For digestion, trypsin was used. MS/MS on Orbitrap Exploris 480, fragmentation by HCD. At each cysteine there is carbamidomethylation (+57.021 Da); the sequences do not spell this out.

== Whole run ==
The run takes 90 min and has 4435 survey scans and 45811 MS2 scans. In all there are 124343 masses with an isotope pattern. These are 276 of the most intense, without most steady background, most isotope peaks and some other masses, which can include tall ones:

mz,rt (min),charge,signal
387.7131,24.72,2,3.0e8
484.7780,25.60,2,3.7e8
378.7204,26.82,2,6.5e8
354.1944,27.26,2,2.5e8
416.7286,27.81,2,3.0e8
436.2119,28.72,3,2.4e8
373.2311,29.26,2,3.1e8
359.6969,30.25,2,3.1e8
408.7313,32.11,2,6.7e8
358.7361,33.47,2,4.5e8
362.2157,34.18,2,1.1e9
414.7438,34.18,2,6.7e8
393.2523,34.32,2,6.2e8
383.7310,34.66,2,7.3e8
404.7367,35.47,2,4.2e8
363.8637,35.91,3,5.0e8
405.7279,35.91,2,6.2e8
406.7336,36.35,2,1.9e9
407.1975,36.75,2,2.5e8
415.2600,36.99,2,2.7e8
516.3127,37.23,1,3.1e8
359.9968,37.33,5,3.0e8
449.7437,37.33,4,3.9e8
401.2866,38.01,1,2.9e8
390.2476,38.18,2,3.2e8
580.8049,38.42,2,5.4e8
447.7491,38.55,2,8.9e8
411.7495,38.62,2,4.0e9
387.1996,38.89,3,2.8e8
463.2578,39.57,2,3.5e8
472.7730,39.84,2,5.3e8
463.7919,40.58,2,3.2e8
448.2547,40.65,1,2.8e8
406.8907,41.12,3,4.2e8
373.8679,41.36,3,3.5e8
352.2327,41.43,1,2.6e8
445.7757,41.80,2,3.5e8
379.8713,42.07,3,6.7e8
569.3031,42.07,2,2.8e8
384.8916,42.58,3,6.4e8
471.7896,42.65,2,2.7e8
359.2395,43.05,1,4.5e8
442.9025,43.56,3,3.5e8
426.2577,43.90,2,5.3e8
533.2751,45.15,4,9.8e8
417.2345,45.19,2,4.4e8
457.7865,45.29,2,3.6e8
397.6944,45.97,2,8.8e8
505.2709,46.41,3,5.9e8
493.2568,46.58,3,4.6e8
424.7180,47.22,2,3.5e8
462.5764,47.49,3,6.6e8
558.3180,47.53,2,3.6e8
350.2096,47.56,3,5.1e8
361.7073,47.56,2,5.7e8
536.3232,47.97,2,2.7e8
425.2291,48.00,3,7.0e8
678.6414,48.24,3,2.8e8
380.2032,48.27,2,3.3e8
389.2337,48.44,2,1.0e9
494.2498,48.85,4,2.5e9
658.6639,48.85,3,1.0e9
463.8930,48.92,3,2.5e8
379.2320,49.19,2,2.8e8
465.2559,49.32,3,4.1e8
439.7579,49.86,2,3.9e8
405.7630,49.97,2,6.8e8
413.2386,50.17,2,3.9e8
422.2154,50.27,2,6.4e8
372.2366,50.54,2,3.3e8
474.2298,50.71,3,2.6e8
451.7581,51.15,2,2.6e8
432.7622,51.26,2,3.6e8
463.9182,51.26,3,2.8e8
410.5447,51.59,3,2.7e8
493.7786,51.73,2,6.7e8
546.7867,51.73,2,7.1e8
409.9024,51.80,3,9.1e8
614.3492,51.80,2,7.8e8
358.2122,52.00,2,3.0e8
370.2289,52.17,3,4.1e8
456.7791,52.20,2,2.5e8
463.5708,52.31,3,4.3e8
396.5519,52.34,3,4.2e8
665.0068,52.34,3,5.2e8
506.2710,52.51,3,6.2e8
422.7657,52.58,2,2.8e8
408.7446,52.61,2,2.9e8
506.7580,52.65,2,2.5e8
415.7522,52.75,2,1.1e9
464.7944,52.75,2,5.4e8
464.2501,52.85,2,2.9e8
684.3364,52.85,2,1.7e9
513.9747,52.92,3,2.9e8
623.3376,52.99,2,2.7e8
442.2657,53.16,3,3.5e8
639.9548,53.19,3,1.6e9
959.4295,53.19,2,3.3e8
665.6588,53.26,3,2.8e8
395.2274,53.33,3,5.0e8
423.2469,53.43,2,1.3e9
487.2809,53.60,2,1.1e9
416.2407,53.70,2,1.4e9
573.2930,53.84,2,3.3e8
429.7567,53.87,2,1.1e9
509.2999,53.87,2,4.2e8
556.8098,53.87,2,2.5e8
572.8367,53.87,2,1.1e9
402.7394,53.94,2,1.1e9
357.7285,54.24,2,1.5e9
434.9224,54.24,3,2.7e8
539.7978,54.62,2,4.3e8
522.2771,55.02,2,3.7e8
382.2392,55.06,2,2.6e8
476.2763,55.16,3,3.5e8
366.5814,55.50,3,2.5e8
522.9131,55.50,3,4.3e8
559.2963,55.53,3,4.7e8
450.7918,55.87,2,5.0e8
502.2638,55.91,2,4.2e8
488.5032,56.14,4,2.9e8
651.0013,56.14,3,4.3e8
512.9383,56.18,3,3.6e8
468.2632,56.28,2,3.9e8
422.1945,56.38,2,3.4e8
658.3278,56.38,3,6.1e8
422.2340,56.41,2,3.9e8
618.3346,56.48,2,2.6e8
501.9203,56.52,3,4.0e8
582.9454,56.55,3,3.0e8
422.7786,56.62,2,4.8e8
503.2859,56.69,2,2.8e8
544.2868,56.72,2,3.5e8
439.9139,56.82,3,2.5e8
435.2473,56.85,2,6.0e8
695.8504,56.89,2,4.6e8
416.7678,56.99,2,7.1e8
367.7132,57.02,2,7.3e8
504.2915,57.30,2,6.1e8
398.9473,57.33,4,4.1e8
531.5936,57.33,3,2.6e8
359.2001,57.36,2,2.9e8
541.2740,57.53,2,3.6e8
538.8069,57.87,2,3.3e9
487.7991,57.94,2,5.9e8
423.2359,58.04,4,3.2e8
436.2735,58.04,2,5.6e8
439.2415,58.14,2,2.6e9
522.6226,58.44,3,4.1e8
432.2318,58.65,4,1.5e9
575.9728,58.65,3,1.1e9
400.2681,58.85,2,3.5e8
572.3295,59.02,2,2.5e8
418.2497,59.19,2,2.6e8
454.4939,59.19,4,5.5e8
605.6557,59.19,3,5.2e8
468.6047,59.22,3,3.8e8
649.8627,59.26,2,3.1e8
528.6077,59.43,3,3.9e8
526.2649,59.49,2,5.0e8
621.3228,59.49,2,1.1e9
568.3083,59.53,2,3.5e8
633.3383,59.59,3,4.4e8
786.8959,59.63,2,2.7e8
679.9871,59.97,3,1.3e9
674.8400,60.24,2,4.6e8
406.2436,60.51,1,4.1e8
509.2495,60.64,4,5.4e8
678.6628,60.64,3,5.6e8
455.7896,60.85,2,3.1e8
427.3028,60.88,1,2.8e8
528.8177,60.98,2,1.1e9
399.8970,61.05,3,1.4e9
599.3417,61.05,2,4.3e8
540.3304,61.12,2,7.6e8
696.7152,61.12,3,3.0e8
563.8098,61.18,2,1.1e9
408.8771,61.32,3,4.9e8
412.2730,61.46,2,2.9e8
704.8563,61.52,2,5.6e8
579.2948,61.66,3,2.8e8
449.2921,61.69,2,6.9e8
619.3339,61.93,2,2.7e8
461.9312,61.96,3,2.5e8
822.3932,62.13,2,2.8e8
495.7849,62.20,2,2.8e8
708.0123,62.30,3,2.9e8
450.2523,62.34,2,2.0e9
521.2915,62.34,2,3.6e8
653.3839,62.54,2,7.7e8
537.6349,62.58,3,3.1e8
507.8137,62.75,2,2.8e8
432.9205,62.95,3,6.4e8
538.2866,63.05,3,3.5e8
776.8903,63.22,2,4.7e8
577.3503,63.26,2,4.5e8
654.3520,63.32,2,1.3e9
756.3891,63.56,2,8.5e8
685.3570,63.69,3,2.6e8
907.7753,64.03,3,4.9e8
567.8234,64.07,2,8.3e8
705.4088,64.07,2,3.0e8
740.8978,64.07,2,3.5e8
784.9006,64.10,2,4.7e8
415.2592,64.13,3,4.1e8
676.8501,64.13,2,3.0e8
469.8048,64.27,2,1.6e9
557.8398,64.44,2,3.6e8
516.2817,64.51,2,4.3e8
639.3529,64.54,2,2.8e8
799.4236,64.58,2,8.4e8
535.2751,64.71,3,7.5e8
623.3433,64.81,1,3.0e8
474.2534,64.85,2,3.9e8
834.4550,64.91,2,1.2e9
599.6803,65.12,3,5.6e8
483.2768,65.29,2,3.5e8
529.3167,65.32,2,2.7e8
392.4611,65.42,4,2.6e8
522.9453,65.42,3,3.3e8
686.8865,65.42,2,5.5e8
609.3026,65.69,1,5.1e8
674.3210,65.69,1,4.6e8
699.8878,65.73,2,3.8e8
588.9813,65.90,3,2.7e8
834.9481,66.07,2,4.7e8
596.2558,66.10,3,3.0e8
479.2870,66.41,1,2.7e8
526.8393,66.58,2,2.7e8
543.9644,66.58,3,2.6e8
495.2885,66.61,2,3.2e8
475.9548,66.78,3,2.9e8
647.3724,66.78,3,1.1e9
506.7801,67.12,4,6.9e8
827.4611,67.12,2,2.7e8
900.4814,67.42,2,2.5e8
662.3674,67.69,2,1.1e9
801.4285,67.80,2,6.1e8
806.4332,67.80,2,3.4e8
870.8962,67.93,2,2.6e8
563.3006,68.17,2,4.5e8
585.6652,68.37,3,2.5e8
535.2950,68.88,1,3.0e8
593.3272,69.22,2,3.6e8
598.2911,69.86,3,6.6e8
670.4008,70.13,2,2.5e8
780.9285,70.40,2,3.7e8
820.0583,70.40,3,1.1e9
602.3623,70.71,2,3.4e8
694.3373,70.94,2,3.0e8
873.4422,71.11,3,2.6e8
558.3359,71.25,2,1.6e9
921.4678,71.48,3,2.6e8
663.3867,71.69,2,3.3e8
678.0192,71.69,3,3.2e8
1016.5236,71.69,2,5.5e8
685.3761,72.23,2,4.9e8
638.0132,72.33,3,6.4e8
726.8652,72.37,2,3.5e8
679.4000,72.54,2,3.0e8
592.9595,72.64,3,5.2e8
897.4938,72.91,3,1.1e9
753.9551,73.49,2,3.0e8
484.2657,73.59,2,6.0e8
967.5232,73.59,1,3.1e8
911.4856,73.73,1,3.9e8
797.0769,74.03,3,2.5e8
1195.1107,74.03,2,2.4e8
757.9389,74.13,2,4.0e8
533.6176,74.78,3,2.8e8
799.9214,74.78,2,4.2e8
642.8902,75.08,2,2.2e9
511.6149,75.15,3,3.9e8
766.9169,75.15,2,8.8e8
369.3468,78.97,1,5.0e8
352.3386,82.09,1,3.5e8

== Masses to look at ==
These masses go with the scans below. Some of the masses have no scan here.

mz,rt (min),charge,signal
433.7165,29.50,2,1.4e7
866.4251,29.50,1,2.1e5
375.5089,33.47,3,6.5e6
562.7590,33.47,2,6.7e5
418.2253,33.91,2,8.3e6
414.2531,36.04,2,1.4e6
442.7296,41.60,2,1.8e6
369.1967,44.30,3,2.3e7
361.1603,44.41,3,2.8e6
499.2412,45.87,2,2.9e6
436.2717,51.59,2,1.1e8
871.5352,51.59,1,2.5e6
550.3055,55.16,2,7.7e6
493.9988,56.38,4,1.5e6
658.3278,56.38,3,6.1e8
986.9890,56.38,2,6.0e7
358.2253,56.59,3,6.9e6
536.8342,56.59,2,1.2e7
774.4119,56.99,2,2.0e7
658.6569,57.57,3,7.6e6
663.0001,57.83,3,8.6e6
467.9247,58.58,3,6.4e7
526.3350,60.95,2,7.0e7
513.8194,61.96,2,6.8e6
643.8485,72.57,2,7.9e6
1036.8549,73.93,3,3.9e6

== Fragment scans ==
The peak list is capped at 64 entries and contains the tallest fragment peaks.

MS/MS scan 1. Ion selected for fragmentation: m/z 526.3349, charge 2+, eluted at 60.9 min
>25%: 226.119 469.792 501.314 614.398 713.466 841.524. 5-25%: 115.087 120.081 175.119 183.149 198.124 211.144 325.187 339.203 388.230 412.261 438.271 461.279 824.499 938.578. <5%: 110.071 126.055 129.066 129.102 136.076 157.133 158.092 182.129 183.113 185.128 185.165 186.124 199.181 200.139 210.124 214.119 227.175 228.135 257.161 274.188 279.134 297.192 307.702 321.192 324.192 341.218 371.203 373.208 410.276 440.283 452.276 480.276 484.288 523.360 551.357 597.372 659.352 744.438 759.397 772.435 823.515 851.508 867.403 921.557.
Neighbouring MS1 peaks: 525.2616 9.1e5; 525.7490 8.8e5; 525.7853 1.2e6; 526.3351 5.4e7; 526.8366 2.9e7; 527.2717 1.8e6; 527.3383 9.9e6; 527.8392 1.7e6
Interpretation: LPQVLINVR
Estimated probability: 0.99
Peaks accounted for: 175.119 (y1), 274.188 (y2), 388.230 (y3), 501.314 (y4), 614.398 (y5), 307.702 (y5^2), 713.466 (y6), 841.524 (y7), 938.578 (y8), 469.792 (y8^2), 211.144 (b2), 339.203 (b3), 438.271 (b4), 551.357 (b5), 158.092 (y1-17), 257.161 (y2-17), 371.203 (y3-17), 484.288 (y4-17), 597.372 (y5-17), 824.499 (y7-17), 921.557 (y8-17), 461.279 (y8-17^2), 321.192 (b3-18), 183.149 (a2), 410.276 (a4), 523.360 (a5), 186.124 (int NV-28), 198.124 (int PQ-28), 199.181 (int LI-28), 200.139 (int QV-28), 214.119 (int NV), 226.119 (int PQ), 227.175 (int LI), 228.135 (int QV), 325.187 (int PQV), 341.218 (int QVL), 440.283 (int VLIN)

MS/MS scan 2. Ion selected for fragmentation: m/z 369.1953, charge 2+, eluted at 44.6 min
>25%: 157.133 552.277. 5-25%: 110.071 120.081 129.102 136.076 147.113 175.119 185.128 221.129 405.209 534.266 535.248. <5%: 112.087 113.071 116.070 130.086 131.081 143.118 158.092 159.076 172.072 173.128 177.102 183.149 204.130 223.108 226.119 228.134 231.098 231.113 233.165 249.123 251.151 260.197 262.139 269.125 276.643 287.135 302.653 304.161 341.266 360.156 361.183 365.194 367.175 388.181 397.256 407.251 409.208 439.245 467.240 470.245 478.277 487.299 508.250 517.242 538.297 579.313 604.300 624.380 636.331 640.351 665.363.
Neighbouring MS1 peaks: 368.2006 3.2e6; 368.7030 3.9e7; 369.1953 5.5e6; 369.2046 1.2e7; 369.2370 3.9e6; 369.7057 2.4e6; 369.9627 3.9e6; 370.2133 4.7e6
Interpretation: TGGIFDK
Estimated probability: 0.90
Peaks accounted for: 147.113 (y1), 262.139 (y2), 409.208 (y3), 579.313 (y5), 636.331 (y6), 159.076 (b2), 129.102 (y1-18), 130.086 (y1-17), 131.081 (a2), 120.081 (immonium F)

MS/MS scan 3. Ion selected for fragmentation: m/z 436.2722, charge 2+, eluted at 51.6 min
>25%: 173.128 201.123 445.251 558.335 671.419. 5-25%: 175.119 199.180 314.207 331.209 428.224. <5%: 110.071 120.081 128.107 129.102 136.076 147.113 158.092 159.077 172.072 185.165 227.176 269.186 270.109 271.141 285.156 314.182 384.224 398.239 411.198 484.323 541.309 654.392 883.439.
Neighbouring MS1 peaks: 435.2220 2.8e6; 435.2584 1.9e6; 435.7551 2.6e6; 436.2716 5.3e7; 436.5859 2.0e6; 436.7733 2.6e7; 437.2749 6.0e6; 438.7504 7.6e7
Interpretation: SIIINGVR
Estimated probability: 0.99
Peaks accounted for: 175.119 (y1), 331.209 (y3), 445.251 (y4), 558.335 (y5), 671.419 (y6), 201.123 (b2), 314.207 (b3), 158.092 (y1-17), 314.182 (y3-17), 428.224 (y4-17), 541.309 (y5-17), 654.392 (y6-17), 173.128 (a2), 172.072 (int NG), 199.180 (int II-28), 227.176 (int II), 271.141 (int NGV), 285.156 (int ING), 384.224 (int INGV), 398.239 (int IING)

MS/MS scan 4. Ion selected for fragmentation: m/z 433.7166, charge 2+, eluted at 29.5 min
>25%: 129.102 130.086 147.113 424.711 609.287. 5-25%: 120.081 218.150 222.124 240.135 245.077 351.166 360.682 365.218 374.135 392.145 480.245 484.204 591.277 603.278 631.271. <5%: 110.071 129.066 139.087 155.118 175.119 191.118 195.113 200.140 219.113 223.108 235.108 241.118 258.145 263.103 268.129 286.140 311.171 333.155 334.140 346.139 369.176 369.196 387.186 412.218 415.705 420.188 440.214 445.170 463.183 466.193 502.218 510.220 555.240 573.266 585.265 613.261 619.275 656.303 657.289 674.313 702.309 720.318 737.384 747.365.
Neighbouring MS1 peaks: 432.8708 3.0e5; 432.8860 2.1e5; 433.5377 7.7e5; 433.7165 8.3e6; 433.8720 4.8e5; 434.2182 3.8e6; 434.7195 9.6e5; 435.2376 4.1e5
Interpretation: EKEDFAK
Estimated probability: 0.99
Peaks accounted for: 147.113 (y1), 218.150 (y2), 365.218 (y3), 480.245 (y4), 609.287 (y5), 737.384 (y6), 369.196 (y6^2), 258.145 (b2), 387.186 (b3), 502.218 (b4), 720.318 (b6), 129.102 (y1-18), 130.086 (y1-17), 200.140 (y2-18), 591.277 (y5-18), 360.682 (y6-17^2), 240.135 (b2-18), 241.118 (b2-17), 369.176 (b3-18), 484.204 (b4-18), 631.271 (b5-18), 702.309 (b6-18), 424.711 (precursor-18^2), 191.118 (int FA-28), 219.113 (int FA), 235.108 (int DF-28), 245.077 (int ED), 263.103 (int DF), 334.140 (int DFA), 374.135 (int EDF-18), 392.145 (int EDF), 463.183 (int EDFA), 120.081 (immonium F)

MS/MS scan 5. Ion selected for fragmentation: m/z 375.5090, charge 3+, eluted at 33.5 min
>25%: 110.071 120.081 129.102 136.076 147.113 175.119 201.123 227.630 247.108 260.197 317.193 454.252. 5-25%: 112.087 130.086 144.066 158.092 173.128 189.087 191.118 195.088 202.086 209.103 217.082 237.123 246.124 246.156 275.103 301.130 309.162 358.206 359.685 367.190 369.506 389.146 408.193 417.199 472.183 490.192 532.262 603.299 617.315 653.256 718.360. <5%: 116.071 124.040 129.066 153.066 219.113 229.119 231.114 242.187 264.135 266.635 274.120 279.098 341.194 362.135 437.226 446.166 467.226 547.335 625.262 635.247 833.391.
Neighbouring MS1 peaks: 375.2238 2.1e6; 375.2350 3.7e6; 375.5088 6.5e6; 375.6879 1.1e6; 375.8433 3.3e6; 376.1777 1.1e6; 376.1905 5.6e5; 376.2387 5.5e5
Interpretation: QYDTYHAAR
Estimated probability: 0.99
Peaks accounted for: 175.119 (y1), 246.156 (y2), 317.193 (y3), 454.252 (y4), 227.630 (y4^2), 617.315 (y5), 309.162 (y5^2), 718.360 (y6), 359.685 (y6^2), 833.391 (y7), 417.199 (y7^2), 158.092 (y1-17), 437.226 (y4-17), 408.193 (y7-18^2), 274.120 (b2-18), 275.103 (b2-17), 389.146 (b3-18), 490.192 (b4-18), 653.256 (b5-18), 264.135 (a2), 369.506 (precursor-18^3), 189.087 (int DT-28), 209.103 (int HA), 217.082 (int DT), 279.098 (int YD), 301.130 (int YH), 110.071 (immonium H), 112.087 (immonium R-17), 136.076 (immonium Y)

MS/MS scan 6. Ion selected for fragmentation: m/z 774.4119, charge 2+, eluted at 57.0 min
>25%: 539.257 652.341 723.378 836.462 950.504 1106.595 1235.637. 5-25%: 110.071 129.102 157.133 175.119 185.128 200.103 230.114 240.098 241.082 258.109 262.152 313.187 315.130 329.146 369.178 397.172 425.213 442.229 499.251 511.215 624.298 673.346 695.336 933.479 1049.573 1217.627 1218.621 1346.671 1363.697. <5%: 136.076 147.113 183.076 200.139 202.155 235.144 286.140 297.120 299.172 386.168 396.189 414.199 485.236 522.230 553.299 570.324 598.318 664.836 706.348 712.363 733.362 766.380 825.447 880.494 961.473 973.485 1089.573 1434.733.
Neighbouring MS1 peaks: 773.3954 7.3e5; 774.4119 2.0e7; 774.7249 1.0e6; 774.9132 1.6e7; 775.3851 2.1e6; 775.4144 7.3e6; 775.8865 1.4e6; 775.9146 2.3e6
Interpretation: no reliable match

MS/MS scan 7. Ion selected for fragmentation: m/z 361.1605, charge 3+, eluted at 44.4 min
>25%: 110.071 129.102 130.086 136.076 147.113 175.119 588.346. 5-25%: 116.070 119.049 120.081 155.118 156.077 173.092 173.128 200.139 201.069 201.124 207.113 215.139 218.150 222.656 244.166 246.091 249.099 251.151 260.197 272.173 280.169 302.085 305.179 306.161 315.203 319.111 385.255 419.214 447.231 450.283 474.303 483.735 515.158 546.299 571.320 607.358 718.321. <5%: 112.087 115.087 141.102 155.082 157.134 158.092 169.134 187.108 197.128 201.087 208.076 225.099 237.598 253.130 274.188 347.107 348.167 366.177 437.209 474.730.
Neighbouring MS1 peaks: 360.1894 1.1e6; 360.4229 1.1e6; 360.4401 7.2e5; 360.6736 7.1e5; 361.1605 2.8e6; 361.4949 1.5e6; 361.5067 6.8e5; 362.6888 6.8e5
Interpretation: none found

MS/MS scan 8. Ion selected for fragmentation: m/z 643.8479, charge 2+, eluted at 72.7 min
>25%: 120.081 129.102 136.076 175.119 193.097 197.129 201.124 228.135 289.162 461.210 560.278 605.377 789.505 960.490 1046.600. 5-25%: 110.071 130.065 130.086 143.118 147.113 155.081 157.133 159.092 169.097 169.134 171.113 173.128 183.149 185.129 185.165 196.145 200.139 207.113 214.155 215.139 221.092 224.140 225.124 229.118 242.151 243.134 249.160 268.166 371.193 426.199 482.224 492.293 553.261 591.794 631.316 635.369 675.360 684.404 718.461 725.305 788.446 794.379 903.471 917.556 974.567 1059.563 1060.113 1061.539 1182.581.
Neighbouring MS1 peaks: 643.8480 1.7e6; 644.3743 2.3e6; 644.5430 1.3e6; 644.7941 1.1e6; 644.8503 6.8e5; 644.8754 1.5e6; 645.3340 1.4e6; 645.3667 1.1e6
Interpretation: GGLVGDIAQMLGR
Estimated probability: 0.90
Peaks accounted for: 175.119 (y1), 675.360 (y6), 788.446 (y7), 903.471 (y8), 960.490 (y9), 1059.563 (y10), 228.135 (b3), 200.139 (a3)

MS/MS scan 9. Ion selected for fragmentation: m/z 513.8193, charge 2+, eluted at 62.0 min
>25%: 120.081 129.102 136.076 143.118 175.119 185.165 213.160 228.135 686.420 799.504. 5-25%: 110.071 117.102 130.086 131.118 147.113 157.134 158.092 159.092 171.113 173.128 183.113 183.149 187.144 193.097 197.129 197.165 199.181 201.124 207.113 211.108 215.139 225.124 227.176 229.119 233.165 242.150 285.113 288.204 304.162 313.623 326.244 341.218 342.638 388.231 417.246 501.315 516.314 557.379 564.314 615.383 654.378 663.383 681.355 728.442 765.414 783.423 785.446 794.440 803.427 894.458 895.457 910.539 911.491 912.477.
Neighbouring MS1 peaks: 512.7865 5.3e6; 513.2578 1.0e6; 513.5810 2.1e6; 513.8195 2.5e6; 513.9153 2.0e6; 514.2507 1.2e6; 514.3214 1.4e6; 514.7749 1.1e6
Interpretation: VQLAVLIDR
Estimated probability: 0.90
Peaks accounted for: 175.119 (y1), 516.314 (y4), 615.383 (y5), 686.420 (y6), 799.504 (y7), 228.135 (b2), 341.218 (b3), 158.092 (y1-17), 910.539 (y8-17), 211.108 (b2-17), 326.244 (int VLI)

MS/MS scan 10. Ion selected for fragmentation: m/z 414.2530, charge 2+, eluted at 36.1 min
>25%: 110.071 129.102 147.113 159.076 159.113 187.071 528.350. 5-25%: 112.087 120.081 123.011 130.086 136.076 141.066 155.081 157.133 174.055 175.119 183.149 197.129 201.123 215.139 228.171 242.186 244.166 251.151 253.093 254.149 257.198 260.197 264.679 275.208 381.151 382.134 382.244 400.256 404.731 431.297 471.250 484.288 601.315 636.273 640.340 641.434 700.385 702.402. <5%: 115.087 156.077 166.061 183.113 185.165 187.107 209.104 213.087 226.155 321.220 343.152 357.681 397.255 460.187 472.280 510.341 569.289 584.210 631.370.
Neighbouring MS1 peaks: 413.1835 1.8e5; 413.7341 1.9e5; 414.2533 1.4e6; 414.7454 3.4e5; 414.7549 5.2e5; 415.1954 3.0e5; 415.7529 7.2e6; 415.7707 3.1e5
Interpretation: GELPGVKK
Estimated probability: 0.99
Peaks accounted for: 147.113 (y1), 275.208 (y2), 431.297 (y4), 528.350 (y5), 264.679 (y5^2), 641.434 (y6), 321.220 (y6^2), 187.071 (b2), 129.102 (y1-18), 130.086 (y1-17), 257.198 (y2-18), 159.076 (a2), 254.149 (int PGV), 382.244 (int PGVK)

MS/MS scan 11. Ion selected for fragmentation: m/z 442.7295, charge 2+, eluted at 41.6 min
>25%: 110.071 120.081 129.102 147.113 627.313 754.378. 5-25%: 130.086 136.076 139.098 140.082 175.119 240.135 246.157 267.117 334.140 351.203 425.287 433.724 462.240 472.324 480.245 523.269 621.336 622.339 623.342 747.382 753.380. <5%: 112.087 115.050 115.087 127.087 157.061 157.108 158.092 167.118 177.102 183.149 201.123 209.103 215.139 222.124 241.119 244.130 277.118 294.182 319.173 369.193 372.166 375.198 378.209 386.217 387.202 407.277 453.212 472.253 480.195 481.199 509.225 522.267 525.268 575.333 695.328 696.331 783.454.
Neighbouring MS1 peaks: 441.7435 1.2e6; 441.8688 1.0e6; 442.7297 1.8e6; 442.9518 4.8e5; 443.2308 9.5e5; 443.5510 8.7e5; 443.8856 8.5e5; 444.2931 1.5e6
Interpretation: EKFEGFK
Estimated probability: 0.95
Peaks accounted for: 147.113 (y1), 294.182 (y2), 351.203 (y3), 480.245 (y4), 627.313 (y5), 378.209 (y6^2), 129.102 (y1-18), 130.086 (y1-17), 240.135 (b2-18), 241.119 (b2-17), 387.202 (b3-18), 433.724 (precursor-18^2), 334.140 (int FEG), 120.081 (immonium F)

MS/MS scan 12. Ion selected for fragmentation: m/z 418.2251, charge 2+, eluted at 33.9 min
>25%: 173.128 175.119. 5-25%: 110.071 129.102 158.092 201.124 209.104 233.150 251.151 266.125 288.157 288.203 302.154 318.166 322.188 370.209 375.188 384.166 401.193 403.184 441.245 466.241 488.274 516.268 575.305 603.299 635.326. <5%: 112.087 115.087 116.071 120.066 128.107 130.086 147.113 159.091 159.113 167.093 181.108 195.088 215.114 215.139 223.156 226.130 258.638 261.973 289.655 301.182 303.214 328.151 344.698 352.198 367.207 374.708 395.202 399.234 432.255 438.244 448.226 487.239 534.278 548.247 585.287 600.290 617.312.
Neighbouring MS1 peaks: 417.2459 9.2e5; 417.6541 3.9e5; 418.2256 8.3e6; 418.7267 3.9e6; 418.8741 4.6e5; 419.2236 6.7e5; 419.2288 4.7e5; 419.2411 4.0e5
Interpretation: SIGHAHLT
Estimated probability: 0.99
Peaks accounted for: 120.066 (y1), 233.150 (y2), 370.209 (y3), 441.245 (y4), 289.655 (y5^2), 635.326 (y6), 318.166 (y6^2), 374.708 (y7^2), 201.124 (b2), 395.202 (b4), 466.241 (b5), 603.299 (b6), 302.154 (b6^2), 215.139 (y2-18), 352.198 (y3-18), 617.312 (y6-18), 448.226 (b5-18), 585.287 (b6-18), 173.128 (a2), 367.207 (a4), 438.244 (a5), 575.305 (a6), 167.093 (int GH-28), 181.108 (int HA-28), 195.088 (int GH), 209.104 (int HA), 223.156 (int HL-28), 251.151 (int HL), 266.125 (int GHA), 322.188 (int AHL), 403.184 (int GHAH), 110.071 (immonium H)

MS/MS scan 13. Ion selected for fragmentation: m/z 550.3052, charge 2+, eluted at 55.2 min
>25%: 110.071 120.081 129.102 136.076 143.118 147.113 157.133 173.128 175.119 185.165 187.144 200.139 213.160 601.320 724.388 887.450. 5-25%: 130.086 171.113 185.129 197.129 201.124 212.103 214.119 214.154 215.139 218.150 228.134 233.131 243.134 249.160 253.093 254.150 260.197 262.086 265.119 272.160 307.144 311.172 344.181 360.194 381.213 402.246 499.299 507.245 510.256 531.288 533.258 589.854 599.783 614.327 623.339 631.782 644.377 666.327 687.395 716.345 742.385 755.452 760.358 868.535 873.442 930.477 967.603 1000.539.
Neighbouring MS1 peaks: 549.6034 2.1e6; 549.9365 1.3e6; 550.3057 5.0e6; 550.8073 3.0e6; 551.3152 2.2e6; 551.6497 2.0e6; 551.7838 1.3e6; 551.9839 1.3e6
Interpretation: VLYTIEYAK
Estimated probability: 0.99
Peaks accounted for: 147.113 (y1), 218.150 (y2), 381.213 (y3), 510.256 (y4), 623.339 (y5), 724.388 (y6), 887.450 (y7), 1000.539 (y8), 213.160 (b2), 129.102 (y1-18), 130.086 (y1-17), 200.139 (y2-18), 201.124 (y2-17), 185.165 (a2), 344.181 (int TIE), 507.245 (int YTIE), 136.076 (immonium Y)

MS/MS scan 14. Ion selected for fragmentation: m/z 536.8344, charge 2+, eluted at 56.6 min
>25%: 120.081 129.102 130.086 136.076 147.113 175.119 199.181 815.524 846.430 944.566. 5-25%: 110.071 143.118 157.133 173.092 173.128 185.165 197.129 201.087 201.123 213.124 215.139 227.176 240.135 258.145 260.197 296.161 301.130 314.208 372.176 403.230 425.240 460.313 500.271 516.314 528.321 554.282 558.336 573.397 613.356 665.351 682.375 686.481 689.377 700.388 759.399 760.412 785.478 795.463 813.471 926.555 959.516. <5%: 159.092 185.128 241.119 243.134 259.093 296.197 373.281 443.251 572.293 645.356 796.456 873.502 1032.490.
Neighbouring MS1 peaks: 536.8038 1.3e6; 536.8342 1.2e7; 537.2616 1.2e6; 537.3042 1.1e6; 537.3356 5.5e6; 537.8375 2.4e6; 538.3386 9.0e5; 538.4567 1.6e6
Interpretation: KEELISLIK
Estimated probability: 0.99
Peaks accounted for: 147.113 (y1), 260.197 (y2), 373.281 (y3), 460.313 (y4), 573.397 (y5), 686.481 (y6), 815.524 (y7), 944.566 (y8), 258.145 (b2), 500.271 (b4), 613.356 (b5), 700.388 (b6), 813.471 (b7), 926.555 (b8), 129.102 (y1-18), 130.086 (y1-17), 240.135 (b2-18), 241.119 (b2-17), 682.375 (b6-18), 795.463 (b7-18), 785.478 (a7), 528.321 (precursor-17^2), 296.197 (int LIS-18), 314.208 (int LIS), 372.176 (int EEL), 443.251 (int ELIS)

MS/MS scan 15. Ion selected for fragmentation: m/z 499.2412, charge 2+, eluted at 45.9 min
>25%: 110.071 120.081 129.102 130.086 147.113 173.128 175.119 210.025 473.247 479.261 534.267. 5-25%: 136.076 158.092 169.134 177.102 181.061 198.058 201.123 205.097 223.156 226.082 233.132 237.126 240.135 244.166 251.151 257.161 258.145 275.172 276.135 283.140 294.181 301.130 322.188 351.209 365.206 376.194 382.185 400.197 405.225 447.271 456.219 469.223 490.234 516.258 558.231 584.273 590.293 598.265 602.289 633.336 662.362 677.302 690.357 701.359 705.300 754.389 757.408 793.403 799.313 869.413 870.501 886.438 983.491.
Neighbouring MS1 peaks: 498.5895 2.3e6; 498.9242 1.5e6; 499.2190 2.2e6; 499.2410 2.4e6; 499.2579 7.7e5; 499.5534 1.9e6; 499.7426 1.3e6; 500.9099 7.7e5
Interpretation: QDFQGFQK
Estimated probability: 0.99
Peaks accounted for: 147.113 (y1), 275.172 (y2), 479.261 (y4), 240.135 (y4^2), 754.389 (y6), 869.413 (y7), 129.102 (y1-18), 130.086 (y1-17), 257.161 (y2-18), 258.145 (y2-17), 590.293 (y5-17), 226.082 (b2-18), 558.231 (b5-18), 705.300 (b6-18), 490.234 (precursor-18^2), 120.081 (immonium F)
Likely co-fragmented peptide: M(+15.99)IIHPGQVEPSNR, 3+, precursor 498.59. Ions: 175.119 (y1), 376.194 (y3), 473.247 (y4), 602.289 (y5), 701.359 (y6), 793.403 (b7), 886.438 (y8), 983.491 (y9)

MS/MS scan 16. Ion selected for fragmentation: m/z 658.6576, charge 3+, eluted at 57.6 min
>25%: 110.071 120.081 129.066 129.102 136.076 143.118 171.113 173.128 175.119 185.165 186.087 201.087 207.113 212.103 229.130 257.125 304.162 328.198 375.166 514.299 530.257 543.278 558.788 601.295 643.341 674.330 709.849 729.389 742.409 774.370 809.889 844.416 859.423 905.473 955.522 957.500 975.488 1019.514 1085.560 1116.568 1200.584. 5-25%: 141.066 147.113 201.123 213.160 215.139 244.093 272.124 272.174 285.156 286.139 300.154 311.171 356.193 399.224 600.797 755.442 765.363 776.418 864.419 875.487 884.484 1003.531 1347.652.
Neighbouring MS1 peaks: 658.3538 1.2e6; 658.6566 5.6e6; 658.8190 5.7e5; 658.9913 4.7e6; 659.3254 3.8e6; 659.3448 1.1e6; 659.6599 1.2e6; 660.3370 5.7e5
Interpretation: AGGAVAQ(+0.98)AFDQIDKAPEER
Estimated probability: 0.95
Peaks accounted for: 175.119 (y1), 304.162 (y2), 530.257 (y4), 601.295 (y5), 729.389 (y6), 844.416 (y7), 957.500 (y8), 1085.560 (y9), 543.278 (y9^2), 1200.584 (y10), 600.797 (y10^2), 1347.652 (y11), 674.330 (y11^2), 709.849 (y12^2), 809.889 (y14^2), 859.423 (y15^2), 129.066 (b2), 186.087 (b3), 257.125 (b4), 356.193 (b5), 765.363 (y13-18^2), 229.130 (a4), 328.198 (a5), 143.118 (int AV-28), 171.113 (int AV), 201.087 (int AQ(+0.98)), 244.093 (int DQ), 272.124 (int AQ(+0.98)A), 285.156 (int GGAV), 300.154 (int VAQ(+0.98)), 120.081 (immonium F)

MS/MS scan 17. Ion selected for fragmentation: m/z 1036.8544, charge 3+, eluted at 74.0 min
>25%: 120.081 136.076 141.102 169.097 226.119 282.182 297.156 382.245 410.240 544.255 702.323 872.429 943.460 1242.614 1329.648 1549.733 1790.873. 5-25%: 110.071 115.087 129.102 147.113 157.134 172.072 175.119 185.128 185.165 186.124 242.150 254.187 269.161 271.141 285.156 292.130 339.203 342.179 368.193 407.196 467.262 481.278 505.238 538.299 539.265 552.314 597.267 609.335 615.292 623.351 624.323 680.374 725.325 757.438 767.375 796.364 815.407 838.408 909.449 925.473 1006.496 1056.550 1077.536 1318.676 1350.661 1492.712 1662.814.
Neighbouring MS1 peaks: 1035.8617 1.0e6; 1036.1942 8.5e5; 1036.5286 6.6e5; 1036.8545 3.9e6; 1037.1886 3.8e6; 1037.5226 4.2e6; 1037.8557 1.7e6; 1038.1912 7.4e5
Interpretation: GAPAIGAAAAYGYALGAIGYSGELAGLSAHMEK
Estimated probability: 0.99
Peaks accounted for: 147.113 (y1), 407.196 (y3), 544.255 (y4), 615.292 (y5), 702.323 (y6), 815.407 (y7), 872.429 (y8), 943.460 (y9), 1056.550 (y10), 1242.614 (y12), 1329.648 (y13), 1492.712 (y14), 1549.733 (y15), 1662.814 (y16), 1790.873 (y18), 226.119 (b3), 297.156 (b4), 410.240 (b5), 467.262 (b6), 538.299 (b7), 609.335 (b8), 680.374 (b9), 1318.676 (b15), 129.102 (y1-18), 269.161 (a4), 382.245 (a5), 141.102 (int AP-28), 157.134 (int AI-28), 169.097 (int AP), 185.128 (int AI), 242.150 (int AIG), 271.141 (int GAAA), 282.182 (int PAI), 285.156 (int AAAA), 292.130 (int AYG), 339.203 (int PAIG), 481.278 (int PAIGAA), 110.071 (immonium H), 136.076 (immonium Y)

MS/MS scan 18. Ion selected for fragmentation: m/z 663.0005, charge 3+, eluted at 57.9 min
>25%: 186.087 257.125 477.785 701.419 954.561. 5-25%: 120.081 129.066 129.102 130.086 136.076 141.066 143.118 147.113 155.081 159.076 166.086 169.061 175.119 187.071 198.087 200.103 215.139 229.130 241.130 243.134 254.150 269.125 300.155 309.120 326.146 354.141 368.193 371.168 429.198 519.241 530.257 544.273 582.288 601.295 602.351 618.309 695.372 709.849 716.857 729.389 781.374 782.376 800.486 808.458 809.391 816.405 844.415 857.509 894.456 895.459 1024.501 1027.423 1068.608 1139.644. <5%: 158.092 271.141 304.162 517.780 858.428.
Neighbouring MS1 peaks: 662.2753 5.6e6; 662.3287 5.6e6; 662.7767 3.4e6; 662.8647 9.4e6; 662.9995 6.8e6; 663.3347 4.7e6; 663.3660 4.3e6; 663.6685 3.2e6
Interpretation: none found

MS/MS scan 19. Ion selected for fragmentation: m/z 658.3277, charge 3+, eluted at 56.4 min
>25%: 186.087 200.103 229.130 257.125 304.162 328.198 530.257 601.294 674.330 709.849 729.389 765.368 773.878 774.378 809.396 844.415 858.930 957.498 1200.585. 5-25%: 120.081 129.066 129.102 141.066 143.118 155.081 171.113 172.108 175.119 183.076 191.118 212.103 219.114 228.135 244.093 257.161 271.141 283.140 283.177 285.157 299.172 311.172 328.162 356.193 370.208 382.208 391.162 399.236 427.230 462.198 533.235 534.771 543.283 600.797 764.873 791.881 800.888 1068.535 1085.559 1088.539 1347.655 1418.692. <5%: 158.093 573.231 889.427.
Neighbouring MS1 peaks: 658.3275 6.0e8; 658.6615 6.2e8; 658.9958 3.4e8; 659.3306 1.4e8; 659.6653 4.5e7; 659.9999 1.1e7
Relative to scan 16, the neutral mass is about 0.99 Da lighter. The peaks in common include scan 16's y8, y9, y9^2, y10, y10^2, y11, y11^2 and y12^2. Shifted by that mass, divided by the ion's charge: that scan's y14^2 to 809.396, y15^2 to 858.930.
Interpretation: AGGAVAQAFDQIDKAPEER
Estimated probability: 0.99
Peaks accounted for: 175.119 (y1), 304.162 (y2), 530.257 (y4), 601.294 (y5), 729.389 (y6), 844.415 (y7), 957.498 (y8), 1085.559 (y9), 543.283 (y9^2), 1200.585 (y10), 600.797 (y10^2), 1347.655 (y11), 674.330 (y11^2), 1418.692 (y12), 709.849 (y12^2), 773.878 (y13^2), 809.396 (y14^2), 858.930 (y15^2), 129.066 (b2), 186.087 (b3), 257.125 (b4), 356.193 (b5), 427.230 (b6), 1068.535 (y9-17), 534.771 (y9-17^2), 764.873 (y13-18^2), 765.368 (y13-17^2), 800.888 (y14-17^2), 158.093 (a3), 229.130 (a4), 328.198 (a5), 399.236 (a6), 143.118 (int AV-28), 171.113 (int AV), 172.108 (int AQ-28), 191.118 (int AF-28), 200.103 (int AQ), 219.114 (int AF), 228.135 (int GAV), 244.093 (int DQ), 271.141 (int AQA), 285.157 (int GGAV), 299.172 (int VAQ), 370.208 (int AVAQ), 391.162 (int FDQ), 462.198 (int QAFD), 120.081 (immonium F), 774.378 (y13^2 13C)

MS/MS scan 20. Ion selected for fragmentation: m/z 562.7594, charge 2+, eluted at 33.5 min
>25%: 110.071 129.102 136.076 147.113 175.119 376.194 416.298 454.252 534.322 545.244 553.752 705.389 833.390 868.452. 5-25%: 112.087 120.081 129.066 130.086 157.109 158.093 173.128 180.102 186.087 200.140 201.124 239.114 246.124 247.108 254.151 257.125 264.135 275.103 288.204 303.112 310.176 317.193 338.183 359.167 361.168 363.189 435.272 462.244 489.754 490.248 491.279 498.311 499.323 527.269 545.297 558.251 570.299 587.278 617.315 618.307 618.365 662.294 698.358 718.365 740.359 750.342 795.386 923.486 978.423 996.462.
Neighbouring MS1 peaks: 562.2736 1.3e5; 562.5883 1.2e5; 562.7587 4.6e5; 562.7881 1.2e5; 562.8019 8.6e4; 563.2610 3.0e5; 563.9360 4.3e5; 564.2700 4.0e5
The same neutral mass as scan 5, at another charge and at about the same time. The peaks in common include scan 5's y1, y3, y4, y5, y6 and y7.
Interpretation: QYDTYHAAR
Estimated probability: 0.99
Peaks accounted for: 175.119 (y1), 317.193 (y3), 454.252 (y4), 617.315 (y5), 718.365 (y6), 833.390 (y7), 996.462 (y8), 157.109 (y1-18), 158.093 (y1-17), 275.103 (b2-17), 264.135 (a2), 553.752 (precursor-18^2), 110.071 (immonium H), 112.087 (immonium R-17), 136.076 (immonium Y)

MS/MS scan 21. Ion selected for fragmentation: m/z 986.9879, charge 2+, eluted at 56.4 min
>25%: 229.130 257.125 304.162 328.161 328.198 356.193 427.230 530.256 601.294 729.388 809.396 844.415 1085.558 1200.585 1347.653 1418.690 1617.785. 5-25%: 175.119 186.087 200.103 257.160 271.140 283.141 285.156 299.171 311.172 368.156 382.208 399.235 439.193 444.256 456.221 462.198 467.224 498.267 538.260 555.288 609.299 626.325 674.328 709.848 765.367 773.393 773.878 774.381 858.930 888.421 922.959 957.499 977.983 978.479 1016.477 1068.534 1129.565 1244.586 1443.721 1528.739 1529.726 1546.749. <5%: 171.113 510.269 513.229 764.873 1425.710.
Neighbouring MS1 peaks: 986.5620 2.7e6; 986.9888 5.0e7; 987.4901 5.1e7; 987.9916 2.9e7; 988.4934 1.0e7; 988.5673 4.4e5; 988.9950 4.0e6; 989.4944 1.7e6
Same neutral mass as scan 19, at another charge and at about the same time. Shared peaks include that scan's y10, y11, y11^2, y12, y12^2, y13^2, y14^2 and y15^2.
Interpretation: AGGAVAQAFDQIDKAPEER
Estimated probability: 0.99
Peaks accounted for: 175.119 (y1), 304.162 (y2), 530.256 (y4), 601.294 (y5), 729.388 (y6), 844.415 (y7), 957.499 (y8), 1085.558 (y9), 1200.585 (y10), 1347.653 (y11), 674.328 (y11^2), 1418.690 (y12), 709.848 (y12^2), 1546.749 (y13), 773.878 (y13^2), 1617.785 (y14), 809.396 (y14^2), 858.930 (y15^2), 922.959 (y17^2), 186.087 (b3), 257.125 (b4), 356.193 (b5), 427.230 (b6), 555.288 (b7), 626.325 (b8), 773.393 (b9), 888.421 (b10), 1016.477 (b11), 1129.565 (b12), 1244.586 (b13), 1443.721 (b15), 513.229 (y4-17), 1068.534 (y9-17), 1528.739 (y13-18), 1529.726 (y13-17), 764.873 (y13-18^2), 765.367 (y13-17^2), 538.260 (b7-17), 609.299 (b8-17), 1425.710 (b15-18), 229.130 (a4), 328.198 (a5), 399.235 (a6), 977.983 (precursor-18^2), 978.479 (precursor-17^2), 171.113 (int AV), 200.103 (int AQ), 271.140 (int AQA), 285.156 (int GGAV), 299.171 (int VAQ), 462.198 (int QAFD), 774.381 (y13^2 13C)

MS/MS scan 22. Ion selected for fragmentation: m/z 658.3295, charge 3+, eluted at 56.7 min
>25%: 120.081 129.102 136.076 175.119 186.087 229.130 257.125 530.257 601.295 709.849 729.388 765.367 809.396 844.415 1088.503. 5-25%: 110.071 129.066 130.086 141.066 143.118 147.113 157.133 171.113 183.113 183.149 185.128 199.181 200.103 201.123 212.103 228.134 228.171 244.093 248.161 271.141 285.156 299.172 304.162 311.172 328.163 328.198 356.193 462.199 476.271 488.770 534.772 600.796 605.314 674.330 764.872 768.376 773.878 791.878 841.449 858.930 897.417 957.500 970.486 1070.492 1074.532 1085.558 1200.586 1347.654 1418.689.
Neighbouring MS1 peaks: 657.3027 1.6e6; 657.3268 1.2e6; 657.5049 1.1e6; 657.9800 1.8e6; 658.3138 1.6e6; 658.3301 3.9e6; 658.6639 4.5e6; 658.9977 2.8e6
The same precursor as scan 19 and at about the same time. The peaks in common include scan 19's y10^2, y11, y11^2, y12, y12^2, y13^2, y14^2 and y15^2.
Interpretation: AGGAVAQAFDQIDKAPEER
Estimated probability: 0.99
Peaks accounted for: 175.119 (y1), 304.162 (y2), 530.257 (y4), 601.295 (y5), 729.388 (y6), 844.415 (y7), 957.500 (y8), 1085.558 (y9), 1200.586 (y10), 600.796 (y10^2), 1347.654 (y11), 674.330 (y11^2), 1418.689 (y12), 709.849 (y12^2), 773.878 (y13^2), 809.396 (y14^2), 858.930 (y15^2), 129.066 (b2), 186.087 (b3), 257.125 (b4), 356.193 (b5), 534.772 (y9-17^2), 764.872 (y13-18^2), 765.367 (y13-17^2), 229.130 (a4), 328.198 (a5), 143.118 (int AV-28), 171.113 (int AV), 200.103 (int AQ), 228.134 (int GAV), 244.093 (int DQ), 271.141 (int AQA), 285.156 (int GGAV), 299.172 (int VAQ), 462.199 (int QAFD), 120.081 (immonium F)

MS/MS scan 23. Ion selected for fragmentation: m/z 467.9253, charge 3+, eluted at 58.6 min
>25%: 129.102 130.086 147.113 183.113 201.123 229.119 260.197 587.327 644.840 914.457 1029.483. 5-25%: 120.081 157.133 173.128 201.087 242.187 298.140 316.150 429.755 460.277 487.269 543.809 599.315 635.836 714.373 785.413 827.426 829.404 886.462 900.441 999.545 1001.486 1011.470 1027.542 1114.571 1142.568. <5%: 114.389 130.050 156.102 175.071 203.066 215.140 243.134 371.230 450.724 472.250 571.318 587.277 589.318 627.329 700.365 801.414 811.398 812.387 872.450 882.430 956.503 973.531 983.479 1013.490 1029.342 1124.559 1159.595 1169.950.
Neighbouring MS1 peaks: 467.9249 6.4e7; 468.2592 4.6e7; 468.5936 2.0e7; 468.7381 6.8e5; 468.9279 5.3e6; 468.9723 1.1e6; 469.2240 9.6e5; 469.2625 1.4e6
Interpretation: unknown

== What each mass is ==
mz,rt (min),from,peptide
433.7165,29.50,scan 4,EKEDFAK
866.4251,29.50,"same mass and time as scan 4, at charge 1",EKEDFAK
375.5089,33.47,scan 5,QYDTYHAAR
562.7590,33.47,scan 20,QYDTYHAAR
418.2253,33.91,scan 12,SIGHAHLT
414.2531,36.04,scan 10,GELPGVKK
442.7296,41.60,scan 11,EKFEGFK
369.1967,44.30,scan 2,TGGIFDK
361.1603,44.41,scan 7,unknown
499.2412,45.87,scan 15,QDFQGFQK
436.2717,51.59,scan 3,SIIINGVR
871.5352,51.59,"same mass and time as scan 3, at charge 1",SIIINGVR
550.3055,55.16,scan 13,VLYTIEYAK
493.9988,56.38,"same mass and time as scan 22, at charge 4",AGGAVAQAFDQIDKAPEER
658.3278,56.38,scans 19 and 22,AGGAVAQAFDQIDKAPEER
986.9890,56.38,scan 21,AGGAVAQAFDQIDKAPEER
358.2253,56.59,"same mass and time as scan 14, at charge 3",KEELISLIK
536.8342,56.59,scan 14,KEELISLIK
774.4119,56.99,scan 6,unknown
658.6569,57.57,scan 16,AGGAVAQ(+0.98)AFDQIDKAPEER
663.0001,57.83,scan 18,unknown
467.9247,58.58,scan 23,unknown
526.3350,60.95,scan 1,LPQVLINVR
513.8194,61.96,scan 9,VQLAVLIDR
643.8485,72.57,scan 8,GGLVGDIAQMLGR
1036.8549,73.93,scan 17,GAPAIGAAAAYGYALGAIGYSGELAGLSAHMEK